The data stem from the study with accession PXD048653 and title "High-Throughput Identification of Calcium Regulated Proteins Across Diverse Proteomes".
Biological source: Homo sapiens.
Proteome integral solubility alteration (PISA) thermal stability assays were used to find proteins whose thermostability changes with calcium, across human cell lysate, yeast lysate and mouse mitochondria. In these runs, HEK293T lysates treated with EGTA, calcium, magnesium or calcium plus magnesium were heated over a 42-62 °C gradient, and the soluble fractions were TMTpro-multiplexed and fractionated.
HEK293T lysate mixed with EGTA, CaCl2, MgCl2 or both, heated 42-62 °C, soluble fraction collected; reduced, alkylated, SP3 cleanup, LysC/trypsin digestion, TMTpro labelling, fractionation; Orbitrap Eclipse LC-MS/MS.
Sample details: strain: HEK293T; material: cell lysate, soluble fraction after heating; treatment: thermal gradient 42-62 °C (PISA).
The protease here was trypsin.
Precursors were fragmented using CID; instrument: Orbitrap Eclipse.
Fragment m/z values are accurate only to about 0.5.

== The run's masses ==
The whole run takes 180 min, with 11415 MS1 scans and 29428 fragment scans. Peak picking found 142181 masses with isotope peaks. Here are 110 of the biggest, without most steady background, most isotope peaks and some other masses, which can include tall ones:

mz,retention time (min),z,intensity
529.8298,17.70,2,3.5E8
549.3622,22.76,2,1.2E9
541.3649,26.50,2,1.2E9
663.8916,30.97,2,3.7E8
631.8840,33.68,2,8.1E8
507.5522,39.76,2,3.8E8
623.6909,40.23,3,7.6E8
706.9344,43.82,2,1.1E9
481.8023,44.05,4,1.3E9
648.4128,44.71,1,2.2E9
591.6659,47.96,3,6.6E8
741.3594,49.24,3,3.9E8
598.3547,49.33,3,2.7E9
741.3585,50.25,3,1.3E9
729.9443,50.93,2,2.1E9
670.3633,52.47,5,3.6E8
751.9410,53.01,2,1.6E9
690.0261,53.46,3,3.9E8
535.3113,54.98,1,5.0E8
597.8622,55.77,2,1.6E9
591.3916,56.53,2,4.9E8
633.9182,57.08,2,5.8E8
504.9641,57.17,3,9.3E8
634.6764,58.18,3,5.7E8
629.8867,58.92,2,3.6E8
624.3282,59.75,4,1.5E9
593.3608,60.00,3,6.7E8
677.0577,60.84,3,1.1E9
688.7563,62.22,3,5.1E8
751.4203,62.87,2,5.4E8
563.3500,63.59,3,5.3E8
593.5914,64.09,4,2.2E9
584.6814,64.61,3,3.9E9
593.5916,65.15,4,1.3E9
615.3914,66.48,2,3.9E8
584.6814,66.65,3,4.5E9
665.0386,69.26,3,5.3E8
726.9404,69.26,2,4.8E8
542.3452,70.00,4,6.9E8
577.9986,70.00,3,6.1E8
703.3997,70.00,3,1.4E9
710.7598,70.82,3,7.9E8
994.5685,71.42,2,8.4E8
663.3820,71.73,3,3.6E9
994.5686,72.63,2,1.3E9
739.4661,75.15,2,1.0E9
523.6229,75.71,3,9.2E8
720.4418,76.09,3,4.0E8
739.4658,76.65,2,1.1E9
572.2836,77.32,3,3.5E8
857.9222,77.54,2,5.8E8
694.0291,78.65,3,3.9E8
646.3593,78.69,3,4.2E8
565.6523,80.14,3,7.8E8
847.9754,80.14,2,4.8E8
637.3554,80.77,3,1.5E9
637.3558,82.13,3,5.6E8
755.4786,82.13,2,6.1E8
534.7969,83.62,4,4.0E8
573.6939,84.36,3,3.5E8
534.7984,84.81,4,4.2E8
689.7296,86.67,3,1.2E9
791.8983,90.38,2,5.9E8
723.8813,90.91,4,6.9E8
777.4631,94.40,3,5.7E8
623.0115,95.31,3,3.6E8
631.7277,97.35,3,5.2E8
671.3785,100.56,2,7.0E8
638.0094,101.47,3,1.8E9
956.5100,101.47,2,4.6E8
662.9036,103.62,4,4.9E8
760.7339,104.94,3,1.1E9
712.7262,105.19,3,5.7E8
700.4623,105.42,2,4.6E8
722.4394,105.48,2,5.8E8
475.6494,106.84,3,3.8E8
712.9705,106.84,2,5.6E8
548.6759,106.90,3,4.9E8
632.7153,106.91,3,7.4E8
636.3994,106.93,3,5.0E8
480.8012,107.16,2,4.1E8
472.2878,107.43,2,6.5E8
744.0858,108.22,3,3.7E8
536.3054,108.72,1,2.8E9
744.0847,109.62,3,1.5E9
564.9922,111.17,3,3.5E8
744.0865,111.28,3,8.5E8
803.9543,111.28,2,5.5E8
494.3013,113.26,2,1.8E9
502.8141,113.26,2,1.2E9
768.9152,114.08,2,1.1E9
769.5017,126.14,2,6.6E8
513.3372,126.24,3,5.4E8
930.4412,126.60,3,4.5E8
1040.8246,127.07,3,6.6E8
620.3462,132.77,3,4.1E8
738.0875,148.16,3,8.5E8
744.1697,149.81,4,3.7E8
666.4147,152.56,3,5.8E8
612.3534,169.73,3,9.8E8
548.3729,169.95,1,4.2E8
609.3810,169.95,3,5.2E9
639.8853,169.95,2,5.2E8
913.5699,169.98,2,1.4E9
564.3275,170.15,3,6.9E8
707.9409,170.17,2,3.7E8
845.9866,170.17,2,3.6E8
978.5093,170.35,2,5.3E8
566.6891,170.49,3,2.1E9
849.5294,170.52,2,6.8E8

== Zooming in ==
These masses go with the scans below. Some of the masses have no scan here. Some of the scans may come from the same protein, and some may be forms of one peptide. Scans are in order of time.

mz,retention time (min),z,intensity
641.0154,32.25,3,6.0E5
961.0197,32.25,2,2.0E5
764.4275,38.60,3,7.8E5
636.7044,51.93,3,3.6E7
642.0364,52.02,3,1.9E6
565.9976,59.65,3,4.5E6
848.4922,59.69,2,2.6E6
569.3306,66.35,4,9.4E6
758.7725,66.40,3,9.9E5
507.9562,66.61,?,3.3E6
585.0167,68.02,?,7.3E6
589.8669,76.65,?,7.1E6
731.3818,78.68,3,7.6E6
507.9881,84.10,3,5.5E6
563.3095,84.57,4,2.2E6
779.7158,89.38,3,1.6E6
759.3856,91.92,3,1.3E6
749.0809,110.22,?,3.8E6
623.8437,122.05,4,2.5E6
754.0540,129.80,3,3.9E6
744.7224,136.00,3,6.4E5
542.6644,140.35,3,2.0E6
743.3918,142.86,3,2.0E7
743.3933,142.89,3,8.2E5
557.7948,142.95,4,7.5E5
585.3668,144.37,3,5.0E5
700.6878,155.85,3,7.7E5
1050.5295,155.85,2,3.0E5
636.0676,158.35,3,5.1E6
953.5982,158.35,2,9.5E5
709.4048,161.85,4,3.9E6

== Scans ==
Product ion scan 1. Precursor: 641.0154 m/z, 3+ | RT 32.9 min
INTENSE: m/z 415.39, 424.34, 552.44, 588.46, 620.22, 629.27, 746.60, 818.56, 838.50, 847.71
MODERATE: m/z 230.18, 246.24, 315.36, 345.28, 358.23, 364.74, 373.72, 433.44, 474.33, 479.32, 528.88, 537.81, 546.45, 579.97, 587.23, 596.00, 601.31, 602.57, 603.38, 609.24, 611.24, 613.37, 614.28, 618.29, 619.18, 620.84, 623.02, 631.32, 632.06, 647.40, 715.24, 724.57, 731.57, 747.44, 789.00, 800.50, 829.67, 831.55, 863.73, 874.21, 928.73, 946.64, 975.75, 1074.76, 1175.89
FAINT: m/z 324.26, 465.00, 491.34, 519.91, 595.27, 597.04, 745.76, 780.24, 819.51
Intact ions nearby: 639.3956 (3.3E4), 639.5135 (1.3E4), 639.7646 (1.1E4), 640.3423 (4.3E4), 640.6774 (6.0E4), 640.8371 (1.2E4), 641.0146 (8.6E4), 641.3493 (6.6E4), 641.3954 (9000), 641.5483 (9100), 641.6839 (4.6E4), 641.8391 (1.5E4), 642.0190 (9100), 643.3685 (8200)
Interpreted peaks:
y2+ +AR	246.24
y3+ +V	345.28
y4+ +E	474.33
y5+ +E	603.38
y6+ +Q	731.57
y7+ +S	818.56
y8+ +Q	946.64
y9+ +Q	1074.76
y9++	537.81
y10+ +T	1175.89
y10++	588.46
b1+ +[+304.2071]-Q	433.44
b2+ +L	546.45
b3+ +T	647.40
b3++	324.26
b4+ +V	746.60
b5+ +T	847.71
b6+ +Q	975.75
b7++ +Q	552.44
b8++ +S	596.00
b10++ +QE	724.57
b11++ +E	789.00
b12++ +V	838.50
b13++ +A	874.21
y8-H2O++	465.00
b11-H2O++	780.24
b5-H2O+ or b12-H2O++	829.67
b4+ isotope	747.44
y7+ isotope	819.51
Proposed sequence: [+304.2071]-QLTVTQQSQEEVAR
How sure: 99%
Next best: none
Protein: Huntingtin-interacting protein 1-related protein (HIP1R, O75146)

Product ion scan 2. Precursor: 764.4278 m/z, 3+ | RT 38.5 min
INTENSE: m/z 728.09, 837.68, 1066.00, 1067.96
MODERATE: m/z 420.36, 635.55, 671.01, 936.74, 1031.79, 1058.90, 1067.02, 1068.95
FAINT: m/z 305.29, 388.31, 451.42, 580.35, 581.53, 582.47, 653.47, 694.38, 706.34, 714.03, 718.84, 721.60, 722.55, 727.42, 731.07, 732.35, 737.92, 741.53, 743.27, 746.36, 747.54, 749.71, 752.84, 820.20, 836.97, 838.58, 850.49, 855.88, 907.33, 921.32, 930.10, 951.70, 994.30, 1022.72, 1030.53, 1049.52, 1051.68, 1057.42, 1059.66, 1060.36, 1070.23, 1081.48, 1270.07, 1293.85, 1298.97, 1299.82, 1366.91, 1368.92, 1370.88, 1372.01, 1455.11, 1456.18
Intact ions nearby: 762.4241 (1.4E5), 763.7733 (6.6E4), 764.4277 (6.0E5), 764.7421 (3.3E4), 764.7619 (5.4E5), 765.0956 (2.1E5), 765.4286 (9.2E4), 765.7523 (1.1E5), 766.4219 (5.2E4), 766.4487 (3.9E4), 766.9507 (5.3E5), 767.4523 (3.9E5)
Interpreted peaks:
y1+ +K[+304.2071]	451.42
y2+ +M	582.47
y3+ +A	653.47
y5+ +PS	837.68
y6+ +K[+304.2071]	1270.07
y7++ +A	671.01
y8++ +T	721.60
y12++	936.74
b1+ +[+304.2071]-D	420.36
b5+	850.49
b6+ +T	951.70
b7+ +A	1022.72
b8+ +K[+304.2071]	1455.11
b8++	728.09
b10++ +PS	820.20
b11++ +A	855.88
b12++ +M	921.32
y6++ or y3-H2O+	635.55
y5+ isotope	838.58
b8+ isotope	1456.18
Proposed sequence: [+304.2071]-DGNMQTAK[+304.2071]PSAMK[+304.2071]
How sure: 99%
Next best: none
Protein: DNA ligase 3 (LIG3, P49916)

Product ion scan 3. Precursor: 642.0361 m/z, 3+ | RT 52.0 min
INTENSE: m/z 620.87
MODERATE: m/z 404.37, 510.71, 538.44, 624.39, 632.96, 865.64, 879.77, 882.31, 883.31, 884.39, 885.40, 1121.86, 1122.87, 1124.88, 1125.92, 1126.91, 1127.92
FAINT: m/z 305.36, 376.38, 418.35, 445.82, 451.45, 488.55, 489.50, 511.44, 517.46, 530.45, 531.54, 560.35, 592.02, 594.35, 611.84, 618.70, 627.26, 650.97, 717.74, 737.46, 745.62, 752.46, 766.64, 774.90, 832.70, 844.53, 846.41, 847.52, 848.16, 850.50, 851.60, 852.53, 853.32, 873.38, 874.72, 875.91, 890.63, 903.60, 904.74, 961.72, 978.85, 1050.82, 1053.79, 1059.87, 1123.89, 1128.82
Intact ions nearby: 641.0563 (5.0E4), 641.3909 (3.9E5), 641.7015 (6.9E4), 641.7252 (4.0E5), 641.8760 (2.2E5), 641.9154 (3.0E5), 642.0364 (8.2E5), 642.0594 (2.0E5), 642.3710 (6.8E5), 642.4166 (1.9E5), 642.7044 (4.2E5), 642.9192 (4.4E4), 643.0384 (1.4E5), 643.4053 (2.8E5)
Interpreted peaks:
y7++	530.45
b3+ +[+304.2071]-GM[+15.9949]D	624.39
b4+ +L	737.46
b5+ +Q	865.64
b7++ +PG	510.71
Proposed sequence: [+304.2071]-GM[+15.9949]DLQPGNALK[+304.2071]R
How sure: 90%
Next best: none
Protein: Leucine-rich repeat-containing protein 47 (LRRC47, Q8N1G4)

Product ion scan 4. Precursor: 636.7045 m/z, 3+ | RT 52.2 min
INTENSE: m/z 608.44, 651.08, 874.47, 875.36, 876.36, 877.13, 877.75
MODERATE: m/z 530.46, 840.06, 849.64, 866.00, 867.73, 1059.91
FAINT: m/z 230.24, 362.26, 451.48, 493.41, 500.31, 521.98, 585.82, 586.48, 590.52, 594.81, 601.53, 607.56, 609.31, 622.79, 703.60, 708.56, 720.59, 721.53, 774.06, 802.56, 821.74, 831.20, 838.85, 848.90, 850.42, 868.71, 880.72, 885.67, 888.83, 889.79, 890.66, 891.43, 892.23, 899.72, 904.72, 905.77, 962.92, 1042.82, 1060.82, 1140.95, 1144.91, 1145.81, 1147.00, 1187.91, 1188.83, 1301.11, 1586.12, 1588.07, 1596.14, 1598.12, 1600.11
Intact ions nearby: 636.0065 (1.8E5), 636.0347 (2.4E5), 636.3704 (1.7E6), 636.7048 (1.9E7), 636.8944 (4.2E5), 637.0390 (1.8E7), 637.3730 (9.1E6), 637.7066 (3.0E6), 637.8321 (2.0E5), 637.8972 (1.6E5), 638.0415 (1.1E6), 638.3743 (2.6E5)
Relative to scan 3, the neutral mass is about 15.99 Da lighter. Shared peaks include that scan's y7++. Moved by the same mass: that scan's b3+ to 608.44, b4+ to 721.53, b5+ to 849.64.
Interpreted peaks:
y2+ +K[+304.2071]R	607.56
y5+ +NAL	905.77
y7+ +PG	1059.91
y7++	530.46
y9++ +LQ	651.08
y10++ +D	708.56
y11++ +M	774.06
b2+ +[+304.2071]-GM	493.41
b3+ +D	608.44
b4+ +L	721.53
b5+ +Q	849.64
b11++	867.73
y5-NH3+	888.83
y7-NH3+	1042.82
b3+ isotope	609.31
y7+ isotope	1060.82
Proposed sequence: [+304.2071]-GMDLQPGNALK[+304.2071]R
How sure: 99%
Next best: none
Protein: Leucine-rich repeat-containing protein 47 (LRRC47, Q8N1G4)

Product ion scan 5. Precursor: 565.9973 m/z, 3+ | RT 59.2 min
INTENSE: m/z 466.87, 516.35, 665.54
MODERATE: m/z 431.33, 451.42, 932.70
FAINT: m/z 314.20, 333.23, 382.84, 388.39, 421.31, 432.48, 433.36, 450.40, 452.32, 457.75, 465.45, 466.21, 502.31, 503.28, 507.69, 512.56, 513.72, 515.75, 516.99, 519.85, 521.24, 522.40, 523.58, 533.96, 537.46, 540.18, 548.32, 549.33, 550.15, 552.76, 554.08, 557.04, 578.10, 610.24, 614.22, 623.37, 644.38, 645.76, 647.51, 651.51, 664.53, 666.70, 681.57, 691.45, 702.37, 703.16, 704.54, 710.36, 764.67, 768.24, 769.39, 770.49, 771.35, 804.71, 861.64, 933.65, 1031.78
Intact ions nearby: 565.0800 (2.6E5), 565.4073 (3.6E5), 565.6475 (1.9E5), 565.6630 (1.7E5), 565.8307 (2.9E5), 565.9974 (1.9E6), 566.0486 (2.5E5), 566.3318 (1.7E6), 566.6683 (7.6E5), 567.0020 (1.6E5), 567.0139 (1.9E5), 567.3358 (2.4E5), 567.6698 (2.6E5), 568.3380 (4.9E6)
Interpreted peaks:
y1+ +K[+304.2071]	451.42
y3+ +VD	665.54
y4+ +V	764.67
y4++	382.84
b4+	804.71
b5+ +G	861.64
b5++	431.33
b6+ +A	932.70
b6++	466.87
b7+ +V	1031.78
b7++	516.35
y3-H2O+	647.51
b8-H2O++	557.04
y1+ isotope	452.32
y3+ isotope	666.70
b6+ isotope	933.65
Proposed sequence: [+304.2071]-QEELGAVVDK[+304.2071]
How sure: 99%
Next best: none
Protein: Huntingtin-interacting protein 1-related protein (HIP1R, O75146)

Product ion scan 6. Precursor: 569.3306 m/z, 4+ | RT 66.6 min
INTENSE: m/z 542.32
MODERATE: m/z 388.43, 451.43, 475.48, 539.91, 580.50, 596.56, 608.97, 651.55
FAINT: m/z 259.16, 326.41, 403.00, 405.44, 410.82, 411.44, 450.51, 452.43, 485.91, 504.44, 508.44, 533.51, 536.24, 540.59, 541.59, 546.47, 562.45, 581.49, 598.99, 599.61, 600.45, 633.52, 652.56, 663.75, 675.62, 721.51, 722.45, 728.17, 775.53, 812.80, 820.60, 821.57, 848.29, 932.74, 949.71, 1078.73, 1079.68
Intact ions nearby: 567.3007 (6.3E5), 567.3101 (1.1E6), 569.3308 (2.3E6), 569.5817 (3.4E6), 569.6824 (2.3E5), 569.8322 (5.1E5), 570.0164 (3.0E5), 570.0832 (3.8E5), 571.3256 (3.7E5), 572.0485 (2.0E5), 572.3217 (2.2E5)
Interpreted peaks:
y1+ +K[+304.2071]	451.43
y2+ +E	580.50
y3+ +A	651.55
y6++ +EIK[+304.2071]	663.75
y7++ +E	728.17
b4+	721.51
b5+ +V	820.60
b5++	410.82
b6++ +E	475.48
b7+ +E	1078.73
b7++	539.91
b8++ +I	596.56
b9++ +K[+304.2071]	812.80
y3-H2O+	633.52
y4++ or b9+++	542.32
y1+ isotope	452.43
y2+ isotope	581.49
y3+ isotope	652.56
b4+ isotope	722.45
b5+ isotope	821.57
b7+ isotope	1079.68
Proposed sequence: [+304.2071]-SAEEVEEIK[+304.2071]AEK[+304.2071]
How sure: 99%
Next best: none
Protein: Peptidyl-prolyl cis-trans isomerase-like 4 (PPIL4, Q8WUA2)

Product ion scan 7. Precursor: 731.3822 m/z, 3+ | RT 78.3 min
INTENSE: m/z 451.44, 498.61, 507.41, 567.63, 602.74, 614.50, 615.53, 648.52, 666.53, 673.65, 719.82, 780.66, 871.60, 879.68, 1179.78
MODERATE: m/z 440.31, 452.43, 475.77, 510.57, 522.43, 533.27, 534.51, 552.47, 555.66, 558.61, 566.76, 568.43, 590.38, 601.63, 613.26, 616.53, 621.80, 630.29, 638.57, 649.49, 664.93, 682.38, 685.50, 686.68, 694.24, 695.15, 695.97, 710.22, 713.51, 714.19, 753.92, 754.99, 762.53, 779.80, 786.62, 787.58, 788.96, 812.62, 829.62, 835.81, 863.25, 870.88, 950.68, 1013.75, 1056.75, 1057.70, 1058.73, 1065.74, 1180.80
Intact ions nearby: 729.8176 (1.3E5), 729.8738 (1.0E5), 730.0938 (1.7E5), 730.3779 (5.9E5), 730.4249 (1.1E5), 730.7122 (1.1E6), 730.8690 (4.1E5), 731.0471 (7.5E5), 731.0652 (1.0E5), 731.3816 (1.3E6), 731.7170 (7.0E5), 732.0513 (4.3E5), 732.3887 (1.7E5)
Interpreted peaks:
y1+ +K[+304.2071]	451.44
y2+ +T	552.47
y3+ +N	666.53
y4+ +Y	829.62
y6+ +PS	1013.75
y6++	507.41
b4+	780.66
b5+ +V	879.68
b6+ +A	950.68
b7+ +D	1065.74
b8+ +N	1179.78
b8++	590.38
b10++ +PS	682.38
b13++ +YNT	871.60
b4-H2O+	762.53
b10-H2O++	673.65
b11-H2O++	754.99
y3-H2O+ or y9-H2O++	648.52
y1+ isotope	452.43
b8+ isotope	1180.80
Proposed sequence: [+304.2071]-LC[+57.0215]AMVADNPSYNTK[+304.2071]
How sure: 99%
Next best: none
Protein: DNA ligase 3 (LIG3, P49916)

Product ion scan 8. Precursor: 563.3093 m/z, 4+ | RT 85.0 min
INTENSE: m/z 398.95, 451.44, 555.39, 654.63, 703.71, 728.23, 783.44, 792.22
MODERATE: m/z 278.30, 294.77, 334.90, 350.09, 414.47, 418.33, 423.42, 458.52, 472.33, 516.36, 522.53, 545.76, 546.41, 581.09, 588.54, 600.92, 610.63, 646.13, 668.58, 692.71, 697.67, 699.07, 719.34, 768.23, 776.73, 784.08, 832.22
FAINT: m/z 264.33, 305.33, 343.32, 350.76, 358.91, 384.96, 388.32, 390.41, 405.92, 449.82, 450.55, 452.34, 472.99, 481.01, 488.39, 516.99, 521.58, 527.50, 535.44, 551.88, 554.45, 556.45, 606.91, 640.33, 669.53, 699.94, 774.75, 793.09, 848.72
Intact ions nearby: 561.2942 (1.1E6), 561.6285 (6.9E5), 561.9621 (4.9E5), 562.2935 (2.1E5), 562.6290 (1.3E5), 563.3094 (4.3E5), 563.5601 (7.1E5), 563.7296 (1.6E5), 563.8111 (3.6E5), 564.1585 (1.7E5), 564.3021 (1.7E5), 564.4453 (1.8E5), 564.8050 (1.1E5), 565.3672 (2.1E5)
Interpreted peaks:
y1+ +K[+304.2071]	451.44
y2+ +H	588.54
y2++	294.77
y4++ +EQ	423.42
y6++ +AD	516.36
y7++ +E	581.09
y8++ +F	654.63
y9++ +F	728.23
y10++ +Q	792.22
y11++ +I	848.72
b1+ +[+304.2071]-L	418.33
b2+ +H	555.39
b2++	278.30
b3+ +I	668.58
b3++	334.90
b4++ +Q	398.95
b7++ +FFE	610.63
b8++ +A	646.13
b9++ +D	703.71
b10++ +E	768.23
b11++ +Q	832.22
a1+	390.41
a2+	527.50
y1+ isotope	452.34
b2+ isotope	556.45
b3+ isotope	669.53
Proposed sequence: [+304.2071]-LHIQFFEADEQHK[+304.2071]
How sure: 99%
Next best: none
Protein: Protein phosphatase 1 regulatory subunit 21 (PPP1R21, Q6ZMI0)

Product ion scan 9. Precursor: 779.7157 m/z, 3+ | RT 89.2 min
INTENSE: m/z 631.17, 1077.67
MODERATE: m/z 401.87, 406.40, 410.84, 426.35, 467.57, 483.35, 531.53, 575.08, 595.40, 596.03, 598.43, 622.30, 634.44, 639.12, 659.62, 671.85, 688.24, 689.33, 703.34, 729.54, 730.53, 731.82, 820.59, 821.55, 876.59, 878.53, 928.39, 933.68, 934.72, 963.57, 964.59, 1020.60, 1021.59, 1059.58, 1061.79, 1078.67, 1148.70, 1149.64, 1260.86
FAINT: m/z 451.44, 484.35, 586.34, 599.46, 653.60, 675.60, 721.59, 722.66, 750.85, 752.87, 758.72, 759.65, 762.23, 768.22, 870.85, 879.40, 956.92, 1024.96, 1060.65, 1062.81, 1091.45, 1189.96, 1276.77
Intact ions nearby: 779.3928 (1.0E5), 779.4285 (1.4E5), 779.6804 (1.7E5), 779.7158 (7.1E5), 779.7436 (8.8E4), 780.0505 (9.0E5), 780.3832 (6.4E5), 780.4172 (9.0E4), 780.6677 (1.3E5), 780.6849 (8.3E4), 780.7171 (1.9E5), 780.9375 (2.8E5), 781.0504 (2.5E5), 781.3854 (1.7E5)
Interpreted peaks:
y4+	426.35
y5+ +G	483.35
y6+ +D	598.43
y7+ +M	729.54
y8+ +M[+15.9949]	876.59
y9+ +S	963.57
y10+ +G	1020.60
y11+ +G	1077.67
y12+ +A	1148.70
y12++	575.08
y13+ +Q	1276.77
y13++	639.12
y15++ +LQ	759.65
b1+ +[+304.2071]-T	406.40
b3+ +PM	634.44
b4+ +S	721.59
b5+ +V	820.59
b6+ +L	933.68
b7+ +Q	1061.79
b8+ +Q	1189.96
b9+ +A	1260.86
b9++	631.17
b10++ +G	659.62
b11++ +G	688.24
b12++ +S	731.82
b15++ +M[+15.9949]MD	928.39
y11-H2O+	1059.58
b12-H2O++	722.66
y5+ isotope	484.35
y6+ isotope	599.46
y7+ isotope	730.53
b5+ isotope	821.55
b6+ isotope	934.72
y9+ isotope	964.59
y10+ isotope	1021.59
y11-H2O+ isotope	1060.65
b7+ isotope	1062.81
y11+ isotope	1078.67
y12+ isotope	1149.64
Proposed sequence: [+304.2071]-TPMSVLQQAGGSM[+15.9949]MDGPGPR
How sure: 75%
Next best: [+304.2071]-TPMSVLQQAGGSMM[+15.9949]DGPGPR [20%]
Protein: Serine/arginine repetitive matrix protein 2 (SRRM2, Q9UQ35)

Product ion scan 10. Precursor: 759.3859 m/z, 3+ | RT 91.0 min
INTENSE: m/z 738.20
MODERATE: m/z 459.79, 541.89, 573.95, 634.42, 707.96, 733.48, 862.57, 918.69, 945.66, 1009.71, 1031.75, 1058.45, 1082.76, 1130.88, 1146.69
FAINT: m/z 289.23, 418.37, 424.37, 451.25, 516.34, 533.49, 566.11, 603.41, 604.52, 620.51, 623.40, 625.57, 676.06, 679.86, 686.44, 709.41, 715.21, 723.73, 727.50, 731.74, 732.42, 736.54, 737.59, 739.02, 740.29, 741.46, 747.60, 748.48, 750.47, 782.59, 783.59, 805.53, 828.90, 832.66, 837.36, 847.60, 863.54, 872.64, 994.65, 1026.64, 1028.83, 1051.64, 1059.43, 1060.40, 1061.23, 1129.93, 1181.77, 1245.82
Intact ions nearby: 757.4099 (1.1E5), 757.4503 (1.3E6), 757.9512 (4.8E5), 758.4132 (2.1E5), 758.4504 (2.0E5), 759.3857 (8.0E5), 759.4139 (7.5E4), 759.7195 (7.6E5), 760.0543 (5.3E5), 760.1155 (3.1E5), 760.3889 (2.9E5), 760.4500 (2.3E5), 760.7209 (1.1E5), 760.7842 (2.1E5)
Interpreted peaks:
y5+	620.51
y6+ +Q	748.48
y7+ +G	805.53
y8+ +G	862.57
y9+ +M[+15.9949]	1009.71
y10+ +H	1146.69
y10++	573.95
y11+ +V	1245.82
y11++	623.40
y16++	872.64
b2+ +[+304.2071]-LD	533.49
b3+ +A	604.52
b4+ +E	733.48
b5+ +N	847.60
b6+ +A	918.69
b7+ +I	1031.75
b8+ +V	1130.88
b9++ +H	634.42
b10++ +M[+15.9949]	707.96
b11++ +G	736.54
b15++	994.65
Proposed sequence: [+304.2071]-LDAENAIVHM[+15.9949]GGQW[+31.9898]LGGR
How sure: 85%
Next best: none of these [15%]
Protein: Isoform 2 of Nucleolysin TIAR (TIAL1, Q01085-2) (or a close relative)

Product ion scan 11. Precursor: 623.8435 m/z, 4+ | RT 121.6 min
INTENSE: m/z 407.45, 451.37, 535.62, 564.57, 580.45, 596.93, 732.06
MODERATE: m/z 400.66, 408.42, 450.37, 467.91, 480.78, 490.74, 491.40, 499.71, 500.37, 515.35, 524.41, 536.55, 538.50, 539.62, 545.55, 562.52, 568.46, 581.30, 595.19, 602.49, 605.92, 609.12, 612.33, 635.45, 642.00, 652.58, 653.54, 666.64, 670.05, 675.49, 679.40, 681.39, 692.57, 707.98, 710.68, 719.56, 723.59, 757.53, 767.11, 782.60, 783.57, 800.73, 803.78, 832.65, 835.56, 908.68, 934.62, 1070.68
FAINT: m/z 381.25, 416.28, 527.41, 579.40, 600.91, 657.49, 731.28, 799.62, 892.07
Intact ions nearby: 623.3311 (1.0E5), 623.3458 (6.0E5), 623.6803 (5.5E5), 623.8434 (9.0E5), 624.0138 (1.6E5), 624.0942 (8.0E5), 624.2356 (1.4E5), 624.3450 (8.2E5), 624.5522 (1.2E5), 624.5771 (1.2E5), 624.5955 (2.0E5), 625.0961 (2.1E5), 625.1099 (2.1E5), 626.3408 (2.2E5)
Interpreted peaks:
y1+ +K[+304.2071]	451.37
y2+ +L	564.57
y3+ +Q	692.57
y9++	642.00
y10++ +Y	723.59
y11++ +S	767.11
y14++ +PGE	908.68
b3+ +[+304.2071]-SST	580.45
b6++ +PPG	416.28
b9++ +ESY	605.92
b10++ +F	679.40
b11++ +G	707.98
b12++ +V	757.53
y3-NH3+	675.49
b9-H2O++	596.93
b15-H2O++	892.07
b3+ isotope	581.30
Proposed sequence: [+304.2071]-SSTPPGESYFGVSSLQLK[+304.2071]
How sure: 99%
Next best: none
Protein: Serine/arginine repetitive matrix protein 2 (SRRM2, Q9UQ35)

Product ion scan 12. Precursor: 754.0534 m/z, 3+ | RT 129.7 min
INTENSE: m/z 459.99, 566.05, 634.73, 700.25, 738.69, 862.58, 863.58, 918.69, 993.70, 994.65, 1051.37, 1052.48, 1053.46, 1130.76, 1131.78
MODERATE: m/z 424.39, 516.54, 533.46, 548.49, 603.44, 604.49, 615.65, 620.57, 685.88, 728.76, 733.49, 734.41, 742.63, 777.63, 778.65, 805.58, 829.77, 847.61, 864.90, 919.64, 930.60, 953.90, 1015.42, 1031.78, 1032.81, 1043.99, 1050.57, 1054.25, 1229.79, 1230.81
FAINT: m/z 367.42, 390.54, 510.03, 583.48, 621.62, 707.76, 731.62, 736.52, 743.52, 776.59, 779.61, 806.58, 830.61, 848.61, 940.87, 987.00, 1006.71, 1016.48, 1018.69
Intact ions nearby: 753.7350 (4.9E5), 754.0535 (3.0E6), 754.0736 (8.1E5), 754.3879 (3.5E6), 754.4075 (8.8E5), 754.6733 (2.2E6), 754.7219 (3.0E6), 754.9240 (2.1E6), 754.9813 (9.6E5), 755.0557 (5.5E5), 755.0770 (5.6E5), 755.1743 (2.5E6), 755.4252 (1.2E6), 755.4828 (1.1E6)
Relative to scan 10, the neutral mass is about 16.00 Da lighter. Recurring here: scan 10's b4+, b5+, b6+, b7+, b9++, y5+, y7+ and y8+. Moved by the same mass, divided by the ion's charge: that scan's b10++ to 700.25, b11++ to 728.76, y9+ to 993.70, y10++ to 566.05, y11+ to 1229.79.
Interpreted peaks:
y5+	620.57
y7+ +GQ	805.58
y8+ +G	862.58
y9+ +M	993.70
y10++ +H	566.05
y11+ +V	1229.79
y11++	615.65
y13++ +AI	707.76
y16++ +AEN	864.90
b2+ +[+304.2071]-LD	533.46
b3+ +A	604.49
b4+ +E	733.49
b5+ +N	847.61
b6+ +A	918.69
b7+ +I	1031.78
b9++ +VH	634.73
b10++ +M	700.25
b11++ +G	728.76
b16++	1015.42
b17++ +G	1043.99
y5-NH3+	603.44
y6-NH3+	731.62
a1+	390.54
y10+ or b8+	1130.76
y5+ isotope	621.62
y7+ isotope	806.58
y8+ isotope	863.58
b6+ isotope	919.64
y9+ isotope	994.65
b7+ isotope	1032.81
y11+ isotope	1230.81
Proposed sequence: [+304.2071]-LDAENAIVHMGGQW[+31.9898]LGGR
How sure: 85%
Next best: none of these [15%]
Protein: Isoform 2 of Nucleolysin TIAR (TIAL1, Q01085-2) (or a close relative)

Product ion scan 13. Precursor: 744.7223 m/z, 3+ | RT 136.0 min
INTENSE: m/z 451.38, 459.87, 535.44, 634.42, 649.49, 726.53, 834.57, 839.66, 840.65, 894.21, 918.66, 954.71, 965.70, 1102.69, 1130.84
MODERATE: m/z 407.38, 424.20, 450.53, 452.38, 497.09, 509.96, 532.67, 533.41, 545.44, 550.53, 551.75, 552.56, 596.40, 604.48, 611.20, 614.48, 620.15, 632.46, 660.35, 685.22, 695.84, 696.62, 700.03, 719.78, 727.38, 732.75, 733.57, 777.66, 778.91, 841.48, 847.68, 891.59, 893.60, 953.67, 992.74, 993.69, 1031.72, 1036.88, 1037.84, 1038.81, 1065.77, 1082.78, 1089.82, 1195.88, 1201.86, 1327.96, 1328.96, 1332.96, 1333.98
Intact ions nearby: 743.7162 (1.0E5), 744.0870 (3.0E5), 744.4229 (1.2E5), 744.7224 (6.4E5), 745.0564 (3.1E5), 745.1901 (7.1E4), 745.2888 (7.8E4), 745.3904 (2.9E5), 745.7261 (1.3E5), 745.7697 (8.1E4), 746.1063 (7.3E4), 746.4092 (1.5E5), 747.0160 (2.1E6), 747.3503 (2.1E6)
Compared with scan 12, this peptide measures about 27.99 Da lighter. Shared peaks include that scan's b2+, b3+, b5+, b6+, b7+, b9++ and b10++. Moved by the same mass: scan 12's y7+ to 777.66, y8+ to 834.57, y9+ to 965.70, y11+ to 1201.86.
Interpreted peaks:
y7+	777.66
y8+ +G	834.57
y9+ +M	965.70
y10+ +H	1102.69
y11+ +V	1201.86
b2+ +[+304.2071]-LD	533.41
b3+ +A	604.48
b5+ +EN	847.68
b6+ +A	918.66
b7+ +I	1031.72
b8+ +V	1130.84
b9++ +H	634.42
b10++ +M	700.03
Proposed sequence: [+304.2071]-LDAENAIVHMGGQW[+3.9949]LGGR
How sure: 80%
Next best: none of these [20%]
Protein: Isoform 2 of Nucleolysin TIAR (TIAL1, Q01085-2) (or a close relative), if the peptide is right

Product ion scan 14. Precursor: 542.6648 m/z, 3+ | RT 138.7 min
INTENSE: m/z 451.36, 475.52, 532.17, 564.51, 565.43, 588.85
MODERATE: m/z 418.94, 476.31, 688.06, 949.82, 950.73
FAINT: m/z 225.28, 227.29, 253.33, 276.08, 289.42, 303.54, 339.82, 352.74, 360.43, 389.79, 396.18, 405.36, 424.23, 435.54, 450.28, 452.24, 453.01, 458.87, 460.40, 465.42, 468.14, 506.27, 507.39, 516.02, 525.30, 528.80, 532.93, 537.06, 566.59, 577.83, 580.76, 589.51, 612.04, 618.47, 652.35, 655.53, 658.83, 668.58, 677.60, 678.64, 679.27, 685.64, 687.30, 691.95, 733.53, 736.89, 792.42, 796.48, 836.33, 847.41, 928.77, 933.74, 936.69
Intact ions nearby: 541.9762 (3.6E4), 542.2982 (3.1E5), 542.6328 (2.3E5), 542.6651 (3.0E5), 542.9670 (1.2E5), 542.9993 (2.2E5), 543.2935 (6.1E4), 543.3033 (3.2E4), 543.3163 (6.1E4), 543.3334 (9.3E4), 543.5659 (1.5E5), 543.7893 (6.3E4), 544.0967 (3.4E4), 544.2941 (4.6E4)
Interpreted peaks:
y1+ +K[+304.2071]	451.36
y2+ +L	564.51
y3+ +I	677.60
b5++	418.94
b6+ +L	949.82
b6++	475.52
b7++ +I	532.17
y1+ isotope	452.24
Proposed sequence: [+304.2071]-DVMDALILK[+304.2071]
How sure: 35%
Next best: none of these [65%]
Protein: Leucine-rich repeat-containing protein 47 (LRRC47, Q8N1G4), if the peptide is right

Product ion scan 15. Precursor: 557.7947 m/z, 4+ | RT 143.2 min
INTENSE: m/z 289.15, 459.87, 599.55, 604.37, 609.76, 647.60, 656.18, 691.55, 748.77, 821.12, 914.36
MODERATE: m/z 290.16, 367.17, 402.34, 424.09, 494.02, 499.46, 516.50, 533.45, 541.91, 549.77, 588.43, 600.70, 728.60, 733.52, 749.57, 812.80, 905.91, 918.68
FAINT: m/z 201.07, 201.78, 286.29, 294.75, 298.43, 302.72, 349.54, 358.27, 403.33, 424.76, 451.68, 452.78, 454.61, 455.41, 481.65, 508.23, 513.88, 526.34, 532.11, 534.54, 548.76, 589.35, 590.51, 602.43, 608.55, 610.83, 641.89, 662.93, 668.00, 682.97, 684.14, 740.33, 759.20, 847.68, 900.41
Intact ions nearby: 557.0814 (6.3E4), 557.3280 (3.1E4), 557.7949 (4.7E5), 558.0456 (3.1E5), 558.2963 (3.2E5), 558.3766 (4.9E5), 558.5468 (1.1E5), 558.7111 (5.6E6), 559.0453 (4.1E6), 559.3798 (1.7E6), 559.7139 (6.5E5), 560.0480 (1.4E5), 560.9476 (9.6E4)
Against scan 12, the neutral mass is about 31.99 Da lighter. The peaks in common include that scan's b2+, b4+, b5+, b6+ and b11++. Moved by the same mass, divided by the ion's charge: that scan's y5+ to 588.43, y10++ to 549.77, y11++ to 599.55, y13++ to 691.55.
Interpreted peaks:
y3+ +GGR	289.15
y4+ +L	402.34
y5+ +W	588.43
y5++	294.75
y10++	549.77
y11++ +V	599.55
y12++ +I	656.18
y13++ +A	691.55
y14++ +N	748.77
y14+++	499.46
y17++ +DAE	905.91
b2+ +[+304.2071]-LD	533.45
b4+ +AE	733.52
b5+ +N	847.68
b6+ +A	918.68
b11++	728.60
b13++ +GQ	821.12
b14++ +W	914.36
y10+++ or b4++	367.17
b3+ or y17+++	604.37
y15++ or b13-NH3++	812.80
y4+ isotope	403.33
b2+ isotope	534.54
y5+ isotope	589.35
Proposed sequence: [+304.2071]-LDAENAIVHMGGQWLGGR
How sure: 99%
Next best: none
Protein: Isoform 2 of Nucleolysin TIAR (TIAL1, Q01085-2) (or a close relative)

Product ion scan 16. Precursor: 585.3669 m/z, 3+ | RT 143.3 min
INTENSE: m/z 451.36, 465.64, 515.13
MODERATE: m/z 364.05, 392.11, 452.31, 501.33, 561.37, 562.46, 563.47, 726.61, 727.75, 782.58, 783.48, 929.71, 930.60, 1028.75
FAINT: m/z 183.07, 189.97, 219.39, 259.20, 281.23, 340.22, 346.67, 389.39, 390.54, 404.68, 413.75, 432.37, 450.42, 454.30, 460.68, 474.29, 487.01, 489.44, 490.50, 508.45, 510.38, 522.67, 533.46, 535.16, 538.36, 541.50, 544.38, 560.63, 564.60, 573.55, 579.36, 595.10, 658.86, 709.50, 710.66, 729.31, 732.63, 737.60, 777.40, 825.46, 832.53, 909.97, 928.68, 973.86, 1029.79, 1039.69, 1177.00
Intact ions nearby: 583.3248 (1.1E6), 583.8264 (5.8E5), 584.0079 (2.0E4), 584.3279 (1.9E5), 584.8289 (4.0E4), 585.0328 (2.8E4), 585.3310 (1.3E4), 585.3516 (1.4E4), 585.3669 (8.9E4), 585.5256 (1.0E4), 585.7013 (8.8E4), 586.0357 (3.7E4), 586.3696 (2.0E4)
Interpreted peaks:
y1+ +K[+304.2071]	451.36
y3+ +FQ	726.61
y3++	364.05
y4+ +V	825.46
y5++ +F	487.01
b2+ +[+304.2071]-IA	489.44
b5+ +PPV	782.58
b5++	392.11
b6+ +F	929.71
b6++	465.64
b7+ +V	1028.75
b7++	515.13
y2-H2O+	561.37
y2-NH3+	562.46
y3-NH3+	709.50
y1+ isotope	452.31
y2-NH3+ isotope	563.47
y3-NH3+ isotope	710.66
y3+ isotope	727.75
Proposed sequence: [+304.2071]-IAPPVFVFQK[+304.2071]
How sure: 99%
Next best: none
Protein: Ran-binding protein 3 (RANBP3, Q9H6Z4)

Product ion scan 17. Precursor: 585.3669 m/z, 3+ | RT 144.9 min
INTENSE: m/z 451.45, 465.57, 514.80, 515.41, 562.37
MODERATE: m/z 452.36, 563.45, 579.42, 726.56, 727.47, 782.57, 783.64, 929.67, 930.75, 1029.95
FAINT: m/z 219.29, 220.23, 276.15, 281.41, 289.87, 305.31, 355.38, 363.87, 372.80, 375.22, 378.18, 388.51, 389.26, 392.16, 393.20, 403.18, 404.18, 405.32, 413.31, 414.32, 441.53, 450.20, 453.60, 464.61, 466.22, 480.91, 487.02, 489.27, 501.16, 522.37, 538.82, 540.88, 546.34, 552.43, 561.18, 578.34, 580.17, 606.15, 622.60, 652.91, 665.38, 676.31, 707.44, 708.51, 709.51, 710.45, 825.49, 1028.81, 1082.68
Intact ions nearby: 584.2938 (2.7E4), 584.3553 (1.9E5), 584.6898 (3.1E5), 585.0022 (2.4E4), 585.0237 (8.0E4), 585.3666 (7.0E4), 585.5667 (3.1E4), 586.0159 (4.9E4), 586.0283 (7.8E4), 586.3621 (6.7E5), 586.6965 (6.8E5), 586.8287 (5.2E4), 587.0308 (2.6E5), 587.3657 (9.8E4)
The same precursor as scan 16, but 2 min later. Shared peaks include scan 16's b6+, b6++, b7+, b7++, y1+, y3+, y3++ and y5++.
Interpreted peaks:
y1+ +K[+304.2071]	451.45
y2+ +Q	579.42
y3+ +F	726.56
y3++	363.87
y4++ +V	413.31
y5++ +F	487.02
b5+	782.57
b6+ +F	929.67
b6++	465.57
b7+ +V	1028.81
b7++	514.80
y2-NH3+	562.37
y3-NH3+	709.51
y1+ isotope	452.36
y2-NH3+ isotope	563.45
y3-NH3+ isotope	710.45
Proposed sequence: [+304.2071]-IAPPVFVFQK[+304.2071]
How sure: 99%
Next best: none
Protein: Ran-binding protein 3 (RANBP3, Q9H6Z4)

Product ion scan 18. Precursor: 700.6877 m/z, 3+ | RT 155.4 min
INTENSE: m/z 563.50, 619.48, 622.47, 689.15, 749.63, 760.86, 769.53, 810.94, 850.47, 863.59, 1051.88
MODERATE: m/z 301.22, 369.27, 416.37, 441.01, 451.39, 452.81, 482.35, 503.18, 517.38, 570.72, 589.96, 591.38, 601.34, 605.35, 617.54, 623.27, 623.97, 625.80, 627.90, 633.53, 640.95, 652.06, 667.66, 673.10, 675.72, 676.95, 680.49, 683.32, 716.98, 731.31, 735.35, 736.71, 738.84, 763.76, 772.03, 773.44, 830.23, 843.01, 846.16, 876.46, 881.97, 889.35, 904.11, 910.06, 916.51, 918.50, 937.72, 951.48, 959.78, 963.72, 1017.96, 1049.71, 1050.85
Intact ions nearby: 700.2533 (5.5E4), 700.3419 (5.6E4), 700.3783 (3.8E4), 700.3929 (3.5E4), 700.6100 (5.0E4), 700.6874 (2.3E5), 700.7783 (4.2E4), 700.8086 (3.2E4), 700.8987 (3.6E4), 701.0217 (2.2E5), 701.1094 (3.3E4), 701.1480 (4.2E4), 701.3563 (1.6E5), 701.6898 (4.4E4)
Interpreted peaks:
y3+ +QLR	416.37
y4+ +F	563.50
y5+ +W	749.63
y6+ +N	863.59
y7+ +W	1049.71
b3+ +[+304.2071]-STE	622.47
b5+ +LD	850.47
b6+ +S	937.72
b7+ +N	1051.88
b8++ +W	619.48
b10++ +NW	769.53
b11++ +F	843.01
b13++ +QL	963.72
b3+ isotope	623.27
y7+ isotope	1050.85
Proposed sequence: [+304.2071]-STELDSNWNWFQLR
How sure: 99%
Next best: none
Protein: ADP-ribosylation factor GTPase-activating protein 2 (ARFGAP2, Q8N6H7)

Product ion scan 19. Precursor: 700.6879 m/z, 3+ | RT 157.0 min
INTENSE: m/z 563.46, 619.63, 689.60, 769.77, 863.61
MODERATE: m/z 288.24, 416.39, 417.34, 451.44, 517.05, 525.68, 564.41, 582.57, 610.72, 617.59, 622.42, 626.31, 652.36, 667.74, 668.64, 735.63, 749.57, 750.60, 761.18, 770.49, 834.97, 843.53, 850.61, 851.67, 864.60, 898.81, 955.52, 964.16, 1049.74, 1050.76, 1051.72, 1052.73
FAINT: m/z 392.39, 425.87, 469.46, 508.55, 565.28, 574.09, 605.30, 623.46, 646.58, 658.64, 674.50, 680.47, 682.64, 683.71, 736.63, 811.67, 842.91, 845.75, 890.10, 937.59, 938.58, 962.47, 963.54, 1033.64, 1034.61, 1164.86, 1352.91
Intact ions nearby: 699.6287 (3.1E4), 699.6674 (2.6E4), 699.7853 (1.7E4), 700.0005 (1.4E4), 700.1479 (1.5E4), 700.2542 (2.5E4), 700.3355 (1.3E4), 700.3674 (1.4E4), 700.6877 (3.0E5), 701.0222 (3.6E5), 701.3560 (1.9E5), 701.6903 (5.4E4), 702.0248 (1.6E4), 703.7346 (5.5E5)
Same precursor as scan 18, but 2 min later. Recurring here: that scan's b8++, b10++, b13++, y3+, y4+, y5+, y6+ and y7+.
Interpreted peaks:
y2+ +LR	288.24
y3+ +Q	416.39
y4+ +F	563.46
y5+ +W	749.57
y6+ +N	863.61
y7+ +W	1049.74
y7++	525.68
y8++ +N	582.57
y10++ +DS	683.71
b1+ +[+304.2071]-S	392.39
b3+ +TE	622.42
b4+ +L	735.63
b5+ +D	850.61
b5++	425.87
b6+ +S	937.59
b7+ +N	1051.72
b8++ +W	619.63
b10++ +NW	769.77
b13++ +FQL	963.54
y10-H2O++	674.50
b7-H2O+	1033.64
b8-H2O++	610.72
b9-H2O++	667.74
y4+ isotope	564.41
b3+ isotope	623.46
b4+ isotope	736.63
b5+ isotope	851.67
b7+ isotope	1052.73
Proposed sequence: [+304.2071]-STELDSNWNWFQLR
How sure: 99%
Next best: none
Protein: ADP-ribosylation factor GTPase-activating protein 2 (ARFGAP2, Q8N6H7)

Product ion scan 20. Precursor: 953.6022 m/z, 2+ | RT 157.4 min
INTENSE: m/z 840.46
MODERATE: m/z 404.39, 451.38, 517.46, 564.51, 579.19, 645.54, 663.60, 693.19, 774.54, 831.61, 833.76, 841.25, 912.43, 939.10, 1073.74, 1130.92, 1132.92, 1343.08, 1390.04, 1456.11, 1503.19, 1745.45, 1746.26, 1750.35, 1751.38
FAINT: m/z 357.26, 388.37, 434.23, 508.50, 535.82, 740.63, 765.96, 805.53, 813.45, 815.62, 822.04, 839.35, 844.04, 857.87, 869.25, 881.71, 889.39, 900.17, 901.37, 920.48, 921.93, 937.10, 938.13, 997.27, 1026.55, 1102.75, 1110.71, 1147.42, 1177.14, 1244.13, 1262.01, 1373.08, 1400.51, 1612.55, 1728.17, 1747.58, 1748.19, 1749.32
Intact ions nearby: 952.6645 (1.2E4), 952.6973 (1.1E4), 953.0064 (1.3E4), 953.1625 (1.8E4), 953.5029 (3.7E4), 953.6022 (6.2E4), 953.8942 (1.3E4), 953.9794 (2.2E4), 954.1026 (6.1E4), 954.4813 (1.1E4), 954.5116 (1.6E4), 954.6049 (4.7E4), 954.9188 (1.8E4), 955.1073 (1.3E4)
Interpreted peaks:
y1+ +K[+304.2071]	451.38
y2+ +L	564.51
y3+ +V	663.60
y5+ +GL	833.76
y8+ +GLE	1132.92
y9+ +E	1262.01
y10+ +Q	1390.04
y11+ +I	1503.19
b1+ +[+304.2071]-V	404.39
b2+ +I	517.46
b3+ +Q	645.54
b4+ +E	774.54
b5+ +G	831.61
b7+ +LE	1073.74
b8+ +G	1130.92
b10+ +LV	1343.08
b11+ +L	1456.11
y5-H2O+	815.62
b5-H2O+	813.45
a8+	1102.75
Proposed sequence: [+304.2071]-VIQEGLEGLVLK[+304.2071]
How sure: 99%
Next best: none
Protein: DNA ligase 3 (LIG3, P49916)

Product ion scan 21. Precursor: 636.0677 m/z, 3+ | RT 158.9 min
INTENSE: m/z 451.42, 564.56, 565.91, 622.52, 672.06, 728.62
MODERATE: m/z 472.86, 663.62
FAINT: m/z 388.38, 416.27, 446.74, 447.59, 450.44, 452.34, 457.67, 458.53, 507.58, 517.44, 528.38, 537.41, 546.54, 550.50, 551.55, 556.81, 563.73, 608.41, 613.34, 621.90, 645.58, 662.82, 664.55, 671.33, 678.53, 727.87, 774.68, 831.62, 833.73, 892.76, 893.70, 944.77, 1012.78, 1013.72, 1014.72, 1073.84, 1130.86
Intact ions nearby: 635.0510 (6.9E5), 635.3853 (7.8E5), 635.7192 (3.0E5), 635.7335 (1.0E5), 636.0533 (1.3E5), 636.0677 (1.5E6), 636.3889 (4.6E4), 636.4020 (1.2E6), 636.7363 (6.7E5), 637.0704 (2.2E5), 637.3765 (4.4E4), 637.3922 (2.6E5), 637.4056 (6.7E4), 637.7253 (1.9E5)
The same neutral mass as scan 20, at another charge, but 2 min later. Recurring here: that scan's b5+, b8+, y1+, y2+, y3+ and y5+.
Interpreted peaks:
y1+ +K[+304.2071]	451.42
y2+ +L	564.56
y3+ +V	663.62
y5+ +GL	833.73
b5+	831.62
b7++ +LE	537.41
b8+ +G	1130.86
b8++	565.91
b9++ +L	622.52
b10++ +V	672.06
b11++ +L	728.62
y2-H2O+	546.54
b6++ or y6-H2O++	472.86
y1+ isotope	452.34
y3+ isotope	664.55
Proposed sequence: [+304.2071]-VIQEGLEGLVLK[+304.2071]
How sure: 99%
Next best: none
Protein: DNA ligase 3 (LIG3, P49916)

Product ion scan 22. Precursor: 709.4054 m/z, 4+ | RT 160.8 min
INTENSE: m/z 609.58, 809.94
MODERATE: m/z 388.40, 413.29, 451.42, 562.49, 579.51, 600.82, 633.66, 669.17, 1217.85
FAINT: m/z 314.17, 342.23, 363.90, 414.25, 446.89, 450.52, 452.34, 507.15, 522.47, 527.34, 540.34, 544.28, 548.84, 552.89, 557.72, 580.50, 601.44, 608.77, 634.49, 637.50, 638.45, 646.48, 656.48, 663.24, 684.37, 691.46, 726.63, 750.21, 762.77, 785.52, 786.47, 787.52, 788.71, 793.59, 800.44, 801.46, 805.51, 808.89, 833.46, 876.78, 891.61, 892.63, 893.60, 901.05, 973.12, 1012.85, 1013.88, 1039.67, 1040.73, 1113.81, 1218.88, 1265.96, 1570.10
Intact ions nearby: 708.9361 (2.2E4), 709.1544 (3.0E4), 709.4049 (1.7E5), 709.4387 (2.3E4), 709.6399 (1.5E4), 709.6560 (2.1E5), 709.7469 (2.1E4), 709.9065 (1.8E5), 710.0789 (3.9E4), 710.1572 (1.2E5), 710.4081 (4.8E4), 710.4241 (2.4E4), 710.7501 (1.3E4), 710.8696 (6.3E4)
Against scan 16, the neutral mass is about 1080.51 Da heavier. The peaks in common include that scan's y1+, y3+ and y3++. Moved by the same mass: scan 16's b2+ to 1570.10 (b12+ here).
Interpreted peaks:
y1+ +K[+304.2071]	451.42
y2+ +Q	579.51
y3+ +F	726.63
y3++	363.90
y8+	1265.96
y8++	633.66
y9++ +A	669.17
y12++ +PAI	809.94
b3+ +[+42.0106]-ADL	342.23
b4+ +A	413.29
b5+ +N	527.34
b6+ +E	656.48
b8+ +EK[+304.2071]	1217.85
b8++	609.58
b11++ +PAI	750.21
b12+ +A	1570.10
y2-NH3+	562.49
b4+ isotope	414.25
y1+ isotope	452.34
y2+ isotope	580.50
b8+ isotope	1218.88
Proposed sequence: [+42.0106]-ADLANEEK[+304.2071]PAIAPPVFVFQK[+304.2071]
How sure: 99%
Next best: none
Protein: Ran-binding protein 3 (RANBP3, Q9H6Z4)

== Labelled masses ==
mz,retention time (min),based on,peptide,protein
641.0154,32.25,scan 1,[+304.2071]-QLTVTQQSQEEVAR,HIP1R
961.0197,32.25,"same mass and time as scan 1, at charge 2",[+304.2071]-QLTVTQQSQEEVAR,HIP1R
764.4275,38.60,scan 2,[+304.2071]-DGNMQTAK[+304.2071]PSAMK[+304.2071],LIG3
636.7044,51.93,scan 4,[+304.2071]-GMDLQPGNALK[+304.2071]R,LRRC47
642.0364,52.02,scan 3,[+304.2071]-GM[+15.9949]DLQPGNALK[+304.2071]R,LRRC47
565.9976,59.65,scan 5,[+304.2071]-QEELGAVVDK[+304.2071],HIP1R
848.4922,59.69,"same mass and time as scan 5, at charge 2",[+304.2071]-QEELGAVVDK[+304.2071],HIP1R
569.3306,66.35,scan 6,[+304.2071]-SAEEVEEIK[+304.2071]AEK[+304.2071],PPIL4
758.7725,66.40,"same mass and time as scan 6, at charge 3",[+304.2071]-SAEEVEEIK[+304.2071]AEK[+304.2071],PPIL4
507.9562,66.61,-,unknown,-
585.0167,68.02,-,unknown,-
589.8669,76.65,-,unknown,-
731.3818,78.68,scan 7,[+304.2071]-LC[+57.0215]AMVADNPSYNTK[+304.2071],LIG3
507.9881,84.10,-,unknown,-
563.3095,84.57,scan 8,[+304.2071]-LHIQFFEADEQHK[+304.2071],PPP1R21
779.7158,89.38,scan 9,[+304.2071]-TPMSVLQQAGGSM[+15.9949]MDGPGPR (site uncertain),SRRM2
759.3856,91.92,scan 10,[+304.2071]-LDAENAIVHM[+15.9949]GGQW[+31.9898]LGGR,TIAL1 (or a close relative)
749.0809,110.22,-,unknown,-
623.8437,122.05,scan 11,[+304.2071]-SSTPPGESYFGVSSLQLK[+304.2071],SRRM2
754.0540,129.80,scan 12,[+304.2071]-LDAENAIVHMGGQW[+31.9898]LGGR,TIAL1 (or a close relative)
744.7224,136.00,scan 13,[+304.2071]-LDAENAIVHMGGQW[+3.9949]LGGR (uncertain),"TIAL1 (or a close relative), if the peptide is right"
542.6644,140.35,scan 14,[+304.2071]-DVMDALILK[+304.2071] (only a guess),"LRRC47, if the peptide is right"
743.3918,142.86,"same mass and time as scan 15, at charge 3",[+304.2071]-LDAENAIVHMGGQWLGGR,TIAL1 (or a close relative)
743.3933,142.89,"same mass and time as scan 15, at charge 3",[+304.2071]-LDAENAIVHMGGQWLGGR,TIAL1 (or a close relative)
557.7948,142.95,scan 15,[+304.2071]-LDAENAIVHMGGQWLGGR,TIAL1 (or a close relative)
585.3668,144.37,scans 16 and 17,[+304.2071]-IAPPVFVFQK[+304.2071],RANBP3
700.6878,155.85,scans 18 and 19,[+304.2071]-STELDSNWNWFQLR,ARFGAP2
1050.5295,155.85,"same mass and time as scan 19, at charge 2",[+304.2071]-STELDSNWNWFQLR,ARFGAP2
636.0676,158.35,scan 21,[+304.2071]-VIQEGLEGLVLK[+304.2071],LIG3
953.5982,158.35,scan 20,[+304.2071]-VIQEGLEGLVLK[+304.2071],LIG3
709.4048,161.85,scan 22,[+42.0106]-ADLANEEK[+304.2071]PAIAPPVFVFQK[+304.2071],RANBP3

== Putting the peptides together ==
- Scans 1 and 5: 2 peptides of Huntingtin-interacting protein 1-related protein (HIP1R, O75146). These scans cover residues 474-487 and 776-785 of its 1068 residues.
- Scans 2, 7, 20 and 21: 3 peptides of DNA ligase 3 (LIG3, P49916). These scans cover residues 269-282, 649-660 and 891-903 of its 1009 residues.
- Scans 9 and 11: 2 peptides of Serine/arginine repetitive matrix protein 2 (SRRM2, Q9UQ35). These scans cover residues 1041-1058 and 2144-2163 of its 2752 residues.
- Scans 16, 17 and 22: 2 peptides of Ran-binding protein 3 (RANBP3, Q9H6Z4). These scans cover residues 2-21 of its 567 residues.